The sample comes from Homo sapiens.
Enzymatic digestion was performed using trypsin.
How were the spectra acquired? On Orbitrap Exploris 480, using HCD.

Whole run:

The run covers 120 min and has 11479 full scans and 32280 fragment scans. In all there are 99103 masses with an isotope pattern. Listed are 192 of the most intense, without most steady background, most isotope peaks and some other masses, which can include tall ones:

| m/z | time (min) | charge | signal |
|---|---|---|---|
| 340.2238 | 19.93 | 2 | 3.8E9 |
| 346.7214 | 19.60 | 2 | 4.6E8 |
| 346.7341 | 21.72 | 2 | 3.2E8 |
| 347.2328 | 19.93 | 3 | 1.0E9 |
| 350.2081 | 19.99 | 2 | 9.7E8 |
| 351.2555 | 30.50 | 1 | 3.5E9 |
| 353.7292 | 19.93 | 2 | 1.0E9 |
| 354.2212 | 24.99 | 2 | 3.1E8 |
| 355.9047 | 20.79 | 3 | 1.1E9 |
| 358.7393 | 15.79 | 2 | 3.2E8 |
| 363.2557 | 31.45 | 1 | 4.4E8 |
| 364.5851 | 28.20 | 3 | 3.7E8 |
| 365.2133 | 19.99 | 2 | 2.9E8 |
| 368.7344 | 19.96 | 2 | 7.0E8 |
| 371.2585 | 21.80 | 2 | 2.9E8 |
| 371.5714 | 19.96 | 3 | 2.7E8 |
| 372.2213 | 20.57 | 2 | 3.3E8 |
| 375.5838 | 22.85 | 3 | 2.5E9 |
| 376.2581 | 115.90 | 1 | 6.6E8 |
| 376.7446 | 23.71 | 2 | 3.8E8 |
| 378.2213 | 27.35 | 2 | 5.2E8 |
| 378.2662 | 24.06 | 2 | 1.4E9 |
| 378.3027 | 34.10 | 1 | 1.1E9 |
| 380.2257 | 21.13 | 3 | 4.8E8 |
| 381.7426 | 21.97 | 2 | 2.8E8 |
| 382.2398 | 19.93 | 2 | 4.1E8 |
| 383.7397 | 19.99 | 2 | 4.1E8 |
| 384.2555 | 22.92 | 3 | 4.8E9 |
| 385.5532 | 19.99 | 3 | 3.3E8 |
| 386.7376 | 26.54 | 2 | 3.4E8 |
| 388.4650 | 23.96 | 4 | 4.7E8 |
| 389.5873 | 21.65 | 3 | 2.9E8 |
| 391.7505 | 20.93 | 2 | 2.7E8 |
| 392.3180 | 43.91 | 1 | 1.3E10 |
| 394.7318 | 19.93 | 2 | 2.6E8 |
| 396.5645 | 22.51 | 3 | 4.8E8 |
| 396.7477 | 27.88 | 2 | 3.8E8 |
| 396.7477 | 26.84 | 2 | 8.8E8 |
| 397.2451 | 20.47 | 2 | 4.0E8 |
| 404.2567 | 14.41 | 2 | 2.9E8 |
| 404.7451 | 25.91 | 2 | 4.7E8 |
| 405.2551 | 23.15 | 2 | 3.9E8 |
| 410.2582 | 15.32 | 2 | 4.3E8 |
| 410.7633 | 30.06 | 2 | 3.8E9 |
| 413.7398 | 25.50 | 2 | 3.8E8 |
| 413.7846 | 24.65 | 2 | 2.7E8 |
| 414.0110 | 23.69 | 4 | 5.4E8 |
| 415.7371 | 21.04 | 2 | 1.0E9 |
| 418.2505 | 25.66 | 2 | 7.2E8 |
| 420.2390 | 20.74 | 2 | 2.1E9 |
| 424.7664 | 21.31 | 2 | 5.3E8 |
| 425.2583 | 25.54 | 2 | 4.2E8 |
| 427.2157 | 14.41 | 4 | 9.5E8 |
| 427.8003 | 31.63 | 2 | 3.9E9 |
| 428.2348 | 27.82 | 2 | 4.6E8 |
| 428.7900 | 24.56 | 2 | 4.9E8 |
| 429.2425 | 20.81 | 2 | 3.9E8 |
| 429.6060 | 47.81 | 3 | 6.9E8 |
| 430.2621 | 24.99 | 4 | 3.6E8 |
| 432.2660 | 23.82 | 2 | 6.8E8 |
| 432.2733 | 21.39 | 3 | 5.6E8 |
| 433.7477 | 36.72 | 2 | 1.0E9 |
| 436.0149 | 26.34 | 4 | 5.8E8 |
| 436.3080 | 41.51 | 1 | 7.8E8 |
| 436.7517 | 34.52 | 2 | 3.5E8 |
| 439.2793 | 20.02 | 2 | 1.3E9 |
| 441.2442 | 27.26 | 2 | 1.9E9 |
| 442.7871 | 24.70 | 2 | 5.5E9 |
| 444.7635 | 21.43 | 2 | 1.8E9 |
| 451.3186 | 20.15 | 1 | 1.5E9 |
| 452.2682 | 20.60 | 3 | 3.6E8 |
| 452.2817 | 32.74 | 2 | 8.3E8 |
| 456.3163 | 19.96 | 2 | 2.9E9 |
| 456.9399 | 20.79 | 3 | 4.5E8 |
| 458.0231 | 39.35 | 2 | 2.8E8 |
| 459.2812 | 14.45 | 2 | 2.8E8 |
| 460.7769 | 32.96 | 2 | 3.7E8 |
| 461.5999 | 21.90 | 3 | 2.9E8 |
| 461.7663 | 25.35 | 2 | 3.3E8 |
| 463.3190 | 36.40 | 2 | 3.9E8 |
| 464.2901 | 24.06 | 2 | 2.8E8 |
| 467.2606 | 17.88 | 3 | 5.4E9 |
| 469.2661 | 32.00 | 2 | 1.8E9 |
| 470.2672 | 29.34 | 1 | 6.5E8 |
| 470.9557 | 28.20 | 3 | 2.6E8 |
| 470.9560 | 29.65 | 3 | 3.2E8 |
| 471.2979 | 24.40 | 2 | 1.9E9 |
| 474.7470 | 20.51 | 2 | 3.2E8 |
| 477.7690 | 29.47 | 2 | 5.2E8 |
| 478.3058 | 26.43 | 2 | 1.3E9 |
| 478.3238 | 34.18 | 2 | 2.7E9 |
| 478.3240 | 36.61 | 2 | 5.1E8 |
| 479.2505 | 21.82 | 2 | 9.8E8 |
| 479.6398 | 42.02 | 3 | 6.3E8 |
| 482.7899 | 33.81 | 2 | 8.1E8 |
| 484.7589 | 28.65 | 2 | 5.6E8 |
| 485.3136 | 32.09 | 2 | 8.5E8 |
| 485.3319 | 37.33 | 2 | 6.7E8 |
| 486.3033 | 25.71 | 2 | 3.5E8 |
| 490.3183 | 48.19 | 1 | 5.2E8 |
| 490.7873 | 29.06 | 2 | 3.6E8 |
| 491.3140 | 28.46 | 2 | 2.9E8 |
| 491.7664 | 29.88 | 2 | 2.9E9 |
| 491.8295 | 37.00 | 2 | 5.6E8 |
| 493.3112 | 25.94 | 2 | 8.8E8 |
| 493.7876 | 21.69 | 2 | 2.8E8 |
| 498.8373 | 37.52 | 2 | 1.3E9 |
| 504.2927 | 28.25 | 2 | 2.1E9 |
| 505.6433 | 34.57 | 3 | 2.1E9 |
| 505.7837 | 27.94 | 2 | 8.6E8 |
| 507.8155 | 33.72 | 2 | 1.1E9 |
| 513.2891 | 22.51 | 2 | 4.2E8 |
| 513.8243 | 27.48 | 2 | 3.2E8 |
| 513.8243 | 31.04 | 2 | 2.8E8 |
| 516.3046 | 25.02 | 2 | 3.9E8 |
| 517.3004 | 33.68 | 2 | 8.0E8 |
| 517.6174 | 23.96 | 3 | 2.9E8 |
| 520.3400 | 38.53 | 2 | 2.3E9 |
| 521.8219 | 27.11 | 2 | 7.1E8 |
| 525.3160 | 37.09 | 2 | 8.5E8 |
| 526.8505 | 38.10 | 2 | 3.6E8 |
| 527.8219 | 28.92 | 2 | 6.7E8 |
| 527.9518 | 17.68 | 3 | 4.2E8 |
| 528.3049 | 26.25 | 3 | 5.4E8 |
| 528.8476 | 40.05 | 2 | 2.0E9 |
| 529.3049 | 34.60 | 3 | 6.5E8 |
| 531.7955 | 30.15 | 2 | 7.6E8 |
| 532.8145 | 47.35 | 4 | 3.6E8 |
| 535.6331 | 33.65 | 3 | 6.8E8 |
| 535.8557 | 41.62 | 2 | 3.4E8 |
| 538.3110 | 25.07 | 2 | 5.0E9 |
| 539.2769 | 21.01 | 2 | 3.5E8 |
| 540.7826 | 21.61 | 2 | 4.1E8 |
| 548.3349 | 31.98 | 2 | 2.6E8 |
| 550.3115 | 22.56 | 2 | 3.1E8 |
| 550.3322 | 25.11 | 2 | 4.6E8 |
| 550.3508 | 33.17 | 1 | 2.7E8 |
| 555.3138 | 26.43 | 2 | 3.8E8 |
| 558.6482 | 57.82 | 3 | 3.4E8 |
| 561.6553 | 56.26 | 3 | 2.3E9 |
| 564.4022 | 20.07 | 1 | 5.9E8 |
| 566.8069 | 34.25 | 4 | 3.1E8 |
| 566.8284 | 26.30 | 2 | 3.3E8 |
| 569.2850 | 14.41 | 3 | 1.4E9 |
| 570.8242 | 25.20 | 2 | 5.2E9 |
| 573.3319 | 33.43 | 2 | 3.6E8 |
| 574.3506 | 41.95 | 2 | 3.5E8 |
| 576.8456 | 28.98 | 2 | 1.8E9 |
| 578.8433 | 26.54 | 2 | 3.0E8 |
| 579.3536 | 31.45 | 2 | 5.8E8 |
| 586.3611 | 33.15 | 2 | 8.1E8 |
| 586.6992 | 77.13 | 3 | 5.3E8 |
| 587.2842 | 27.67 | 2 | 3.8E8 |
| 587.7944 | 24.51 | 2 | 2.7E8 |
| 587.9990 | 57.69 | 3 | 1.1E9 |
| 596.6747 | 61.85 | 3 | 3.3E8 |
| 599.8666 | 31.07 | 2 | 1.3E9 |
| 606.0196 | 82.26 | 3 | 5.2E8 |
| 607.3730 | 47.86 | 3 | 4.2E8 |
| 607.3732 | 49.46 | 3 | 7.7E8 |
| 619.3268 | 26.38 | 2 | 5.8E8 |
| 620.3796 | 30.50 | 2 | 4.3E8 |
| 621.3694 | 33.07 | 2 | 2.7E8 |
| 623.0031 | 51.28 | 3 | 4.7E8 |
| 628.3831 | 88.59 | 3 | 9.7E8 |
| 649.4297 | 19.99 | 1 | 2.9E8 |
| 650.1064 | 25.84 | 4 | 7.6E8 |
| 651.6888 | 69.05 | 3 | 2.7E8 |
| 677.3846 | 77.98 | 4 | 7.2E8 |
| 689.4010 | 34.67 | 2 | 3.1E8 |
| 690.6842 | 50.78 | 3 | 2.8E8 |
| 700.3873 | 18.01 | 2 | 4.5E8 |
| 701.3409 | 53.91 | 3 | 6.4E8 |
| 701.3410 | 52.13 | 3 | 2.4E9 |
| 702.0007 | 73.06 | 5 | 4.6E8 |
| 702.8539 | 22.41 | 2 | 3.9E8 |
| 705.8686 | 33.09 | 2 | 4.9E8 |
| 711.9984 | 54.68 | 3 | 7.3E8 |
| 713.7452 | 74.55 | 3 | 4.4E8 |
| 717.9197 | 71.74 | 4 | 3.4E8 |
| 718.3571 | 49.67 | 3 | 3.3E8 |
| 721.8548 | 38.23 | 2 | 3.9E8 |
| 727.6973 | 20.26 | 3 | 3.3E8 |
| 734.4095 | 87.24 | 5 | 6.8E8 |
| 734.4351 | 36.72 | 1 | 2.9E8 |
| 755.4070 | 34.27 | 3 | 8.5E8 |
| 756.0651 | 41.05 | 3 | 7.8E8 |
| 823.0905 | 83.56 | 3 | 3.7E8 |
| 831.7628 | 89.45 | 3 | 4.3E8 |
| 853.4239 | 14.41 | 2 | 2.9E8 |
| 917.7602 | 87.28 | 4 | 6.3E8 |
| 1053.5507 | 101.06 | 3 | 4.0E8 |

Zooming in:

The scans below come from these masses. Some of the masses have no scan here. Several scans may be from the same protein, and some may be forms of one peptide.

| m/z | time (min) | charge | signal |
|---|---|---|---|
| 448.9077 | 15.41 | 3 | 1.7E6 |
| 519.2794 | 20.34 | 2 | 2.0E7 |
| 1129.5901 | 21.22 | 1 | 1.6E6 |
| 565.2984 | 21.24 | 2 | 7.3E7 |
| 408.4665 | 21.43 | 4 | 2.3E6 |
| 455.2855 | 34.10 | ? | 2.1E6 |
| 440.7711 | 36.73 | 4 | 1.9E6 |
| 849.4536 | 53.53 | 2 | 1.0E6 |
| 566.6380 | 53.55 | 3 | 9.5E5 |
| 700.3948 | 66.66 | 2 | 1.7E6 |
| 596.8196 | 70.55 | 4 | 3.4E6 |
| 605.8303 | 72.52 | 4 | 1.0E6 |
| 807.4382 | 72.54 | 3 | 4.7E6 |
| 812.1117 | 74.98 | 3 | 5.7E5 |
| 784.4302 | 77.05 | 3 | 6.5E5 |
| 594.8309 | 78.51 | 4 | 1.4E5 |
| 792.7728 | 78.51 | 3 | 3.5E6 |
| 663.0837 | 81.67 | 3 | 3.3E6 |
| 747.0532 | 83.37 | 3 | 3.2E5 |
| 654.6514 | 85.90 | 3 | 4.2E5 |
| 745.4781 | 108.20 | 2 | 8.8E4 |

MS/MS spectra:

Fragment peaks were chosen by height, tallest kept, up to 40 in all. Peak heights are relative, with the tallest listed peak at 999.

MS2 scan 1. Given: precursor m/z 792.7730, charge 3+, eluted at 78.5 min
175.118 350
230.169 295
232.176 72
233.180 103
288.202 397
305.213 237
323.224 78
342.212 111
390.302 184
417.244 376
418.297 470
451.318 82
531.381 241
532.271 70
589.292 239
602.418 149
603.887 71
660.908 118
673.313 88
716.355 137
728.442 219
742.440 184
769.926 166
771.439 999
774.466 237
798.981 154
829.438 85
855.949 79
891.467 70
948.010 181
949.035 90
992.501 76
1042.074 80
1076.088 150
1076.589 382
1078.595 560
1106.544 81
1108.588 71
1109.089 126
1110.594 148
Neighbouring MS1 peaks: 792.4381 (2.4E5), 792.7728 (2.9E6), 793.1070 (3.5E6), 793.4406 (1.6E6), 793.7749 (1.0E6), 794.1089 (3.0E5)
Fragment ions:
771.439,parent-64^3+
418.297,b_1
288.202,y_2
417.244,y_3
175.118,y_1
531.381,b_2
305.213,cleaved tag
774.466,b_5
742.440,b_8^2+
390.302,a_1
798.981,b_9^2+
602.418,b_3
716.355,y_6-64
660.908,b_7^2+
829.438,y_7-64
1106.544,y_9-64
992.501,y_8-64
603.887,b_6^2+
532.271,y_4
Assignment: [+304.2071]-ILAGDK[+304.2071]NYITM[+15.9949]DELR (high)

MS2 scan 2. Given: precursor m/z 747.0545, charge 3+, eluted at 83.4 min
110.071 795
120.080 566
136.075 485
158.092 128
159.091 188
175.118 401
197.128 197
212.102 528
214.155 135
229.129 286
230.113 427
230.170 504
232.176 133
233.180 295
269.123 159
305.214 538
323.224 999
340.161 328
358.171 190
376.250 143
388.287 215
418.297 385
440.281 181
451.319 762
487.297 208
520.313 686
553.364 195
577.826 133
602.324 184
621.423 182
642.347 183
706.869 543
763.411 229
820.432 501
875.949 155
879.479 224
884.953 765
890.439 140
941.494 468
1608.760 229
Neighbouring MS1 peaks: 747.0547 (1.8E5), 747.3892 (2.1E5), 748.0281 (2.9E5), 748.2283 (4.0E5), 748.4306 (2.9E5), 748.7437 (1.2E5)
Fragment ions:
884.953,y_12^2+
451.319,y_1
520.313,y_6^2+
120.080,imm(F)
706.869,y_9^2+
305.214,cleaved tag
212.102,b_3-18
820.432,y_11^2+
941.494,y_13^2+
230.113,b_3
340.161,b_4-18
763.411,y_10^2+
358.171,b_4
642.347,y_8^2+
621.423,y_3
875.949,y_12-18^2+
577.826,y_7^2+
Assignment: AGTQIENIEEDFRDGLK[+304.2071] (high)

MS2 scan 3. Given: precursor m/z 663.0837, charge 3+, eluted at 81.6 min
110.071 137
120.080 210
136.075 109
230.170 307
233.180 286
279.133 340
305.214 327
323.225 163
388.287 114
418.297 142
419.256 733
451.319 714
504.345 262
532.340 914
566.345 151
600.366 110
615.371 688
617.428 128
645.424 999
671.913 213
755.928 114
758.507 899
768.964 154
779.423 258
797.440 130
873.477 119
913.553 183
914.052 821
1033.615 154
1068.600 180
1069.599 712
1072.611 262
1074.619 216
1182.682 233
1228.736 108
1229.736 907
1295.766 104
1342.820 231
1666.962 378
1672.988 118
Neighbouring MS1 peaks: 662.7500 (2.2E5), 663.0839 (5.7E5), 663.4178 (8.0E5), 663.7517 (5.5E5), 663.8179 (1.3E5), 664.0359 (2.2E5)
Fragment ions:
645.424,y_3
532.340,b_2
1229.736,b_8
758.507,y_4
451.319,y_1
615.371,b_8^2+
305.214,cleaved tag
504.345,a_2
1342.820,b_9
671.913,b_9^2+
768.964,b_11^2+
418.297,b_1
Assignment: [+304.2071]-LNRNRISAIPPK[+304.2071] (medium)

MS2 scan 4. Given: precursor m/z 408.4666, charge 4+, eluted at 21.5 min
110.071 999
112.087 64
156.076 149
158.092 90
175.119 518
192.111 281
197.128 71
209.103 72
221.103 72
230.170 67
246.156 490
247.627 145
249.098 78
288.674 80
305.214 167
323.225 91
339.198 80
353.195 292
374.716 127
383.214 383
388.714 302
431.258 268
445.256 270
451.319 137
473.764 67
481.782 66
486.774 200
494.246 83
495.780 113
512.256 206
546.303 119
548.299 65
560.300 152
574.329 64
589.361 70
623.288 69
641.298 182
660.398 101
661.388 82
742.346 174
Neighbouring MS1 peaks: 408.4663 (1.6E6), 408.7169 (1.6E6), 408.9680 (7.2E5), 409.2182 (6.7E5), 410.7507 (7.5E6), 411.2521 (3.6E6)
Fragment ions:
110.071,imm(H)
175.119,y_1
246.156,y_2
383.214,y_3
388.714,b_4^2+
353.195,b_3^2+
192.111,y_3^2+
445.256,b_5^2+
512.256,y_4
486.774,b_6-18^2+
641.298,y_5
742.346,y_6
305.214,cleaved tag
560.300,b_7^2+
247.627,y_4-18^2+
495.780,b_6^2+
158.092,y_1-17
494.246,y_4-18
288.674,b_2^2+
209.103,int. HA
623.288,y_5-18
112.087,imm(R-17)
Assignment: [+304.2071]-RDQ[+0.9840]ALTEEHAR (high)

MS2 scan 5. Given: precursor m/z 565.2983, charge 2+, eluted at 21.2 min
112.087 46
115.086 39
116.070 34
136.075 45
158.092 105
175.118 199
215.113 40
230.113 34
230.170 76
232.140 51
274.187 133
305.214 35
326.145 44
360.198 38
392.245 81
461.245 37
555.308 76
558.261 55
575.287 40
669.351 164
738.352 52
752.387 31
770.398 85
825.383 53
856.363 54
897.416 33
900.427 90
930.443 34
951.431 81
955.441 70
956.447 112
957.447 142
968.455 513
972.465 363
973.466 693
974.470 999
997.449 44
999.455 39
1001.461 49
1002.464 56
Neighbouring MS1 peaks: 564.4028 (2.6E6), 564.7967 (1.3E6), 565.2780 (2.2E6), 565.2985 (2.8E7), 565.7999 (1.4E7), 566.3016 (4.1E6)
Fragment ions:
175.118,y_1
669.351,b_3
158.092,y_1-17
770.398,b_4
392.245,b_1
555.308,b_2
558.261,y_5-17
738.352,y_6
232.140,y_2
112.087,imm(R-17)
136.075,imm(Y)
575.287,y_5
215.113,y_2-17
360.198,y_3
461.245,y_4
305.214,cleaved tag
752.387,b_4-18
Assignment: [+304.2071]-SYNTQGR (high)

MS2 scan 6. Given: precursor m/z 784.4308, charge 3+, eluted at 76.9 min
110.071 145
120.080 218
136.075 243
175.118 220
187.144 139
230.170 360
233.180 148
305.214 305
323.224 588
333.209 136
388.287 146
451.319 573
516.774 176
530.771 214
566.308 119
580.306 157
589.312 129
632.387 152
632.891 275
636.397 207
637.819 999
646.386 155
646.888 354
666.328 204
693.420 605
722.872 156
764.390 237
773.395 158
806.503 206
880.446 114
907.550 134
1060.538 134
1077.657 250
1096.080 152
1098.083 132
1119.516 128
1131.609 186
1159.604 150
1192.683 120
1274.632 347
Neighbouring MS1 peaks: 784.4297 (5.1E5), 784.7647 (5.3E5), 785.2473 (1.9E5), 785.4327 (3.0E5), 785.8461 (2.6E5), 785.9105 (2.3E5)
Fragment ions:
637.819,b_8^2+
693.420,y_4
451.319,y_1
1274.632,b_8
305.214,cleaved tag
1077.657,y_8
136.075,imm(Y)
764.390,b_11-18^2+
120.080,imm(F)
530.771,b_6^2+
636.397,y_3
806.503,y_5
666.328,b_9^2+
1131.609,a_7
773.395,b_11^2+
580.306,b_7^2+
722.872,b_10^2+
646.386,y_10^2+
1159.604,b_7
907.550,y_6
1060.538,b_6
1192.683,y_9
880.446,b_5-17
Assignment: [+304.2071]-DRSSFYVN[+0.9840]GLTLGGQK[+304.2071] (high)

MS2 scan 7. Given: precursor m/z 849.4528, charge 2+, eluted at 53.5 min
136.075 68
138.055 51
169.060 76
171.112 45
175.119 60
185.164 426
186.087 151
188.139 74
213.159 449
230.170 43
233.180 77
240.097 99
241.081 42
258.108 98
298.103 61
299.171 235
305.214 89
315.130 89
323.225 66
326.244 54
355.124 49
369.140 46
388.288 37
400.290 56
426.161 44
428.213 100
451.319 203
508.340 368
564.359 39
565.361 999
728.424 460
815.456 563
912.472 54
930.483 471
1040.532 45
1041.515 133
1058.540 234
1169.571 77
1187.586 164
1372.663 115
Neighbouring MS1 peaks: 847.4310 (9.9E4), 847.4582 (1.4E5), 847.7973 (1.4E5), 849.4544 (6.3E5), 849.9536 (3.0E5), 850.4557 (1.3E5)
Fragment ions:
565.361,y_3
815.456,y_5
930.483,y_6
728.424,y_4
213.159,b_2
185.164,a_2
508.340,y_2
299.171,int. LGQ
1058.540,y_7
451.319,y_1
1187.586,y_8
186.087,int. GQ
1041.515,y_7-17
1372.663,y_10
428.213,int. LGQE
240.097,int. QE-18
258.108,int. QE
305.214,cleaved tag
315.130,int. GQE
1169.571,y_8-18
136.075,imm(Y)
326.244,b_3
912.472,y_6-18
171.112,int. LG
1040.532,y_7-18
Assignment: IVLGQEQDSYGGK[+304.2071] (high)

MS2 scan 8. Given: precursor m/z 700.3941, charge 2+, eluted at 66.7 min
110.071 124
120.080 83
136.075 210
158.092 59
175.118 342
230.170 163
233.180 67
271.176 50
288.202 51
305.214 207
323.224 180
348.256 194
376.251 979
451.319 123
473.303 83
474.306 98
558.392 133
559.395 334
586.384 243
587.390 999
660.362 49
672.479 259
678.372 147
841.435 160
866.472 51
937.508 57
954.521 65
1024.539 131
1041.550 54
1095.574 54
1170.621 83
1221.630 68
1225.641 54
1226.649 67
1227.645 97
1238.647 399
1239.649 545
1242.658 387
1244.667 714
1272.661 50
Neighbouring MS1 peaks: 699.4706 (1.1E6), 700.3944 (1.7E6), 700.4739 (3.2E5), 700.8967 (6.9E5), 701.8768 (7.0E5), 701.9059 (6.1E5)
Fragment ions:
376.251,b_1
175.118,y_1
136.075,imm(Y)
305.214,cleaved tag
348.256,a_1
841.435,b_6
678.372,b_5
1024.539,y_10
954.521,b_7
158.092,y_1-17
937.508,y_9
1041.550,b_8
288.202,y_2
866.472,y_8
271.176,y_2-17
660.362,b_5-18
Assignment: [+304.2071]-ASAGSYISALR (high)

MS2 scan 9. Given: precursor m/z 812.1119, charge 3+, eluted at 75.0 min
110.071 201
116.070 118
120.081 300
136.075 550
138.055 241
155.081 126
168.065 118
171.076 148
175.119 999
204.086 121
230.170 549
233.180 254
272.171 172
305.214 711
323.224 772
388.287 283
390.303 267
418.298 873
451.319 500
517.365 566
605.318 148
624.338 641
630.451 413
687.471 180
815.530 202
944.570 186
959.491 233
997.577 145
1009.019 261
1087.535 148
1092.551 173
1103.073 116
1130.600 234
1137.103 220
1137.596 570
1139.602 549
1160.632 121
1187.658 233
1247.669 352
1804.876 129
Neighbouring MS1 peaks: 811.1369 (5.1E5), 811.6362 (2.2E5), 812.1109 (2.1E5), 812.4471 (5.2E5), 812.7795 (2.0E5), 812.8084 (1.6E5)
Fragment ions: no ion series assigned
Assignment: no confident match

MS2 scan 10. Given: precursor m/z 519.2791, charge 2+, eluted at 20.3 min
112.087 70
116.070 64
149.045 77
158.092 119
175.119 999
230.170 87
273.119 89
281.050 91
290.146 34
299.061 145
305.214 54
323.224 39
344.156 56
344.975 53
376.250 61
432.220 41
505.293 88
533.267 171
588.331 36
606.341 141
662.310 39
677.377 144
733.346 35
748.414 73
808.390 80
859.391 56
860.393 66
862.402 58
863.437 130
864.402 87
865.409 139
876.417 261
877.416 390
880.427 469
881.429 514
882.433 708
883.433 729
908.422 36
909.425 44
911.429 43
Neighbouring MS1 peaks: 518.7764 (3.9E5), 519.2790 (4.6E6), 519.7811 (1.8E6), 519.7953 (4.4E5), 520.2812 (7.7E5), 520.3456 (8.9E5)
Fragment ions:
175.119,y_1
533.267,y_5
677.377,b_4
606.341,b_3
863.437,b_6
158.092,y_1-17
273.119,y_2-17
505.293,b_2
748.414,b_5
112.087,imm(R-17)
376.250,b_1
344.156,y_3-17
305.214,cleaved tag
432.220,y_4
662.310,y_6
588.331,b_3-18
290.146,y_2
Assignment: [+304.2071]-AETAAN[+0.9840]R (high)

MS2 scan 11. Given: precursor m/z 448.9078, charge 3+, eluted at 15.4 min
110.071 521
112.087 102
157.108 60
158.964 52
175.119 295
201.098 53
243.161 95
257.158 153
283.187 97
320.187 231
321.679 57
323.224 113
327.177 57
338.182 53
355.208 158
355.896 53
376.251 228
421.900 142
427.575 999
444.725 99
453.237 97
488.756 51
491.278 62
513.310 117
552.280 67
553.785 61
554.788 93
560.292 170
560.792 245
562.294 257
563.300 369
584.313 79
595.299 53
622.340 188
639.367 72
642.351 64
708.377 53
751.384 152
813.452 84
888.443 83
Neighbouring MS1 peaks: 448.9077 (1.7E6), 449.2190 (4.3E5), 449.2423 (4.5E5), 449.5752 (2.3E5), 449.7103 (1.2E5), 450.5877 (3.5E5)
Fragment ions:
427.575,parent-64^3+
110.071,imm(H)
175.119,y_1
376.251,b_1
355.208,y_3-64
257.158,b_2^2+
513.310,b_2
112.087,imm(R-17)
639.367,y_6-64
642.351,b_3
157.108,y_1-18
321.679,b_3^2+
Assignment: [+304.2071]-AHEGARPM[+15.9949]R (fairly high)

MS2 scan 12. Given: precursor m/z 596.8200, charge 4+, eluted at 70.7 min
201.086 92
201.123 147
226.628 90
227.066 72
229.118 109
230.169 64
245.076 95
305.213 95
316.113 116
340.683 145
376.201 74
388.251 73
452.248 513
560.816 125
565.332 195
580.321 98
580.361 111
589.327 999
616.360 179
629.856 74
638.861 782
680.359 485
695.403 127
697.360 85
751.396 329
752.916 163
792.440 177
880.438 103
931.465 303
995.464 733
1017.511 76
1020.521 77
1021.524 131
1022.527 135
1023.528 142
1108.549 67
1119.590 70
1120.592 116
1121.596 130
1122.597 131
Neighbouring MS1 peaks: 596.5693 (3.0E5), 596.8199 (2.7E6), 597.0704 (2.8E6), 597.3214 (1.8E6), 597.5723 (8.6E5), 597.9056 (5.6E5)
Fragment ions:
589.327,y_8^2+
638.861,y_9^2+
995.464,b_6
452.248,b_1
680.359,b_3
751.396,b_4
931.465,b_6-64
565.332,b_2
616.360,b_3-64
792.440,y_4
752.916,y_11^2+
201.123,int. LD-28
560.816,y_7^2+
316.113,int. DAE
580.361,y_2
229.118,int. LD
880.438,b_5
580.321,y_8-18^2+
245.076,int. ED
305.213,cleaved tag
201.086,int. AE
629.856,y_9-18^2+
227.066,int. ED-18
1108.549,b_7
Assignment: [+304.2071]-M[+15.9949]LDAEDIVGTARPDEK[+304.2071] (high)

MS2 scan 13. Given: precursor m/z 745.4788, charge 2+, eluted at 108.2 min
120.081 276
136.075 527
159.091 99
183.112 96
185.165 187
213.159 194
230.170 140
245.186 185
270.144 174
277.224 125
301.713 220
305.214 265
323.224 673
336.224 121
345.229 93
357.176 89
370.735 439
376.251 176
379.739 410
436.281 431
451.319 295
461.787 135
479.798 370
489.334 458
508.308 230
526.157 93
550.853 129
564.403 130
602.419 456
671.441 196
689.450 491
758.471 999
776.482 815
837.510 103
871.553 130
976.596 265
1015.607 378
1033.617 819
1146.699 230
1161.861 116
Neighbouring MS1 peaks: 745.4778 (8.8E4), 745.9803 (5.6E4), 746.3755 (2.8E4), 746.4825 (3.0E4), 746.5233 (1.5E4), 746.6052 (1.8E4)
Fragment ions:
758.471,b_5-18
1033.617,b_8
776.482,b_5
689.450,b_4
489.334,b_2
602.419,b_3
1015.607,b_8-18
305.214,cleaved tag
976.596,b_7
1146.699,b_9
671.441,b_4-18
213.159,int. LV
185.165,int. LV-28
245.186,y_2
376.251,b_1
871.553,b_6-18
Assignment: [+304.2071]-ALLSSLSGLVLL (high)

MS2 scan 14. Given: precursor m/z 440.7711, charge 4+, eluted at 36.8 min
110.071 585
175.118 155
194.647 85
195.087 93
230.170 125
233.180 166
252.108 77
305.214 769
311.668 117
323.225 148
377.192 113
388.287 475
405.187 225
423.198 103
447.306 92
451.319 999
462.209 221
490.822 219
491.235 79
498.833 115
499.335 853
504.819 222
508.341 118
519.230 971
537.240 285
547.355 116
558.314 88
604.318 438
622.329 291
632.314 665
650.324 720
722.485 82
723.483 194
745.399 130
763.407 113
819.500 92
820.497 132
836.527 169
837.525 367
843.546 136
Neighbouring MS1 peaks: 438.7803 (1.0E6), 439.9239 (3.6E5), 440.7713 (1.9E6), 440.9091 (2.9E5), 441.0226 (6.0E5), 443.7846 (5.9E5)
Fragment ions:
451.319,y_1
519.230,b_6-18
499.335,y_3^2+
305.214,cleaved tag
650.324,b_7
632.314,b_7-18
110.071,imm(H)
622.329,a_7
537.240,b_6
405.187,b_4-18
462.209,b_5-18
490.822,y_3-17^2+
745.399,b_8-18
547.355,int. NK[+304.2071]
763.407,b_8
423.198,b_4
195.087,int. HG
252.108,int. HGG
Assignment: EGVHGGLINK[+304.2071]K[+304.2071] (high)

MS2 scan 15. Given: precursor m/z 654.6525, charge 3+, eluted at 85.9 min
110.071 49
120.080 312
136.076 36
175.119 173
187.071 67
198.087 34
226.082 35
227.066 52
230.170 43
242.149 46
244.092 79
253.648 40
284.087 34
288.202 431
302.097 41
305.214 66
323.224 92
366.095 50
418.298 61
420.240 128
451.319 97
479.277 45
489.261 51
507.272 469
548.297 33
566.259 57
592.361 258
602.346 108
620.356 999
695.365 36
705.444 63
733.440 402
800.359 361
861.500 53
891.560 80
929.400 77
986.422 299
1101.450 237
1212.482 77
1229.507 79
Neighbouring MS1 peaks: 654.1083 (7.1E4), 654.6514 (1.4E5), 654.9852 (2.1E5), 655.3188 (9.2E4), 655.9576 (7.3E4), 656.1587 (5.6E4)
Fragment ions:
620.356,b_3
507.272,b_2
288.202,y_2
733.440,b_4
800.359,y_6
120.080,imm(F)
986.422,y_8
592.361,a_3
1101.450,y_9
175.119,y_1
420.240,b_1
602.346,b_3-18
244.092,int. QD
1229.507,y_10
1212.482,y_10-17
929.400,y_7
187.071,int. GE
305.214,cleaved tag
705.444,a_4
566.259,y_4
861.500,b_5
489.261,b_2-18
366.095,int. SM[+31.9898]D
242.149,int. LQ
479.277,a_2
302.097,int. DGE
284.087,int. DGE-18
Assignment: [+304.2071]-DSLLQDGEFSM[+31.9898]DLR (fairly high)

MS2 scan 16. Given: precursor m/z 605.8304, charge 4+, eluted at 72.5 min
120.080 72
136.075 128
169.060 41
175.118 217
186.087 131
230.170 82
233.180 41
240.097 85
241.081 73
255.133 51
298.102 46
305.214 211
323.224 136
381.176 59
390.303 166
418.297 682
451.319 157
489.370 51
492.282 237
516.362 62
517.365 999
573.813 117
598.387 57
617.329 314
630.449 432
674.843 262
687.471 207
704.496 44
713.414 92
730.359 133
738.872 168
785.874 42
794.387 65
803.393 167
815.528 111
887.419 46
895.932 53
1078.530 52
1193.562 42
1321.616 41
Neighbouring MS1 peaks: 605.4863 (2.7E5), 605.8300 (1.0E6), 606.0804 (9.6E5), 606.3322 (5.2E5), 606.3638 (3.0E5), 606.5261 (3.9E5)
Fragment ions:
517.365,b_2
418.297,b_1
630.449,b_3
617.329,y_8^2+
674.843,y_9^2+
492.282,y_6^2+
175.118,y_1
305.214,cleaved tag
687.471,b_4
738.872,y_10^2+
803.393,y_11^2+
390.303,a_1
730.359,y_10-17^2+
186.087,int. GQ
136.075,imm(Y)
573.813,y_7^2+
815.528,b_5
120.080,imm(F)
794.387,y_11-18^2+
895.932,y_13^2+
489.370,a_2
887.419,y_13-17^2+
Assignment: [+304.2071]-IVLGQEQDSYGGK[+304.2071]FDR (high)

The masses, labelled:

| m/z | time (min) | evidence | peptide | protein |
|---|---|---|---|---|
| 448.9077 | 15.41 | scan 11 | [+304.2071]-AHEGARPM[+15.9949]R | CORO1C (or a close relative) |
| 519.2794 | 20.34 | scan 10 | [+304.2071]-AETAAN[+0.9840]R | ACTN1 (or a close relative) |
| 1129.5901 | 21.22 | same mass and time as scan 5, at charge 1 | [+304.2071]-SYNTQGR | APCS |
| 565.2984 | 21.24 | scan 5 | [+304.2071]-SYNTQGR | APCS |
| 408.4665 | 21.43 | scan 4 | [+304.2071]-RDQ[+0.9840]ALTEEHAR | ACTN1 |
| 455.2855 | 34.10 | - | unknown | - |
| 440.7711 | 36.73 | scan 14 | EGVHGGLINK[+304.2071]K[+304.2071] | PFN1 |
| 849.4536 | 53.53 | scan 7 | IVLGQEQDSYGGK[+304.2071] | APCS |
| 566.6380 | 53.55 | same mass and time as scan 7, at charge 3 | IVLGQEQDSYGGK[+304.2071] | APCS |
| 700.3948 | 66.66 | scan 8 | [+304.2071]-ASAGSYISALR | PSMB8 |
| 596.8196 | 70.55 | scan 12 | [+304.2071]-M[+15.9949]LDAEDIVGTARPDEK[+304.2071] | ACTN1 |
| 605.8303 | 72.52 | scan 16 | [+304.2071]-IVLGQEQDSYGGK[+304.2071]FDR | APCS |
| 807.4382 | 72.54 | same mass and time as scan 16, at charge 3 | [+304.2071]-IVLGQEQDSYGGK[+304.2071]FDR | APCS |
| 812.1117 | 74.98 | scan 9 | unknown | - |
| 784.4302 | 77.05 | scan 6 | [+304.2071]-DRSSFYVN[+0.9840]GLTLGGQK[+304.2071] | PFN1 |
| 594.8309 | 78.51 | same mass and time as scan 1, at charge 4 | [+304.2071]-ILAGDK[+304.2071]NYITM[+15.9949]DELR | ACTN1 |
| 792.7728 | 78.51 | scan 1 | [+304.2071]-ILAGDK[+304.2071]NYITM[+15.9949]DELR | ACTN1 |
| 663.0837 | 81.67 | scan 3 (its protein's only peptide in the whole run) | [+304.2071]-LNRNRISAIPPK[+304.2071] (uncertain) | LRIG3, if the peptide is right (rests on one peptide) |
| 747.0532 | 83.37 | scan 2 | AGTQIENIEEDFRDGLK[+304.2071] | ACTN1 |
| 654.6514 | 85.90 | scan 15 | [+304.2071]-DSLLQDGEFSM[+31.9898]DLR | PFN1 |
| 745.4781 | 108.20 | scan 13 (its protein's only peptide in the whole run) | [+304.2071]-ALLSSLSGLVLL | IL4I1 (rests on one peptide) |

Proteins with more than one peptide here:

- Scans 1, 2, 4, 10 and 12: 5 peptides of Alpha-actinin-1 (ACTN1, P12814). These scans cover residues 48-64, 221-236, 255-261, 614-624 and 835-849 of its 892 residues. 1 of the peptides could also come from a close relative.
- Scans 5, 7 and 16: 3 peptides of Serum amyloid P-component (APCS, P02743). These scans cover residues 70-76 and 150-165 of its 223 residues.
- Scans 6, 14 and 15: 3 peptides of Profilin-1 (PFN1, P07737). These scans cover residues 55-70, 76-89 and 117-127 of its 140 residues.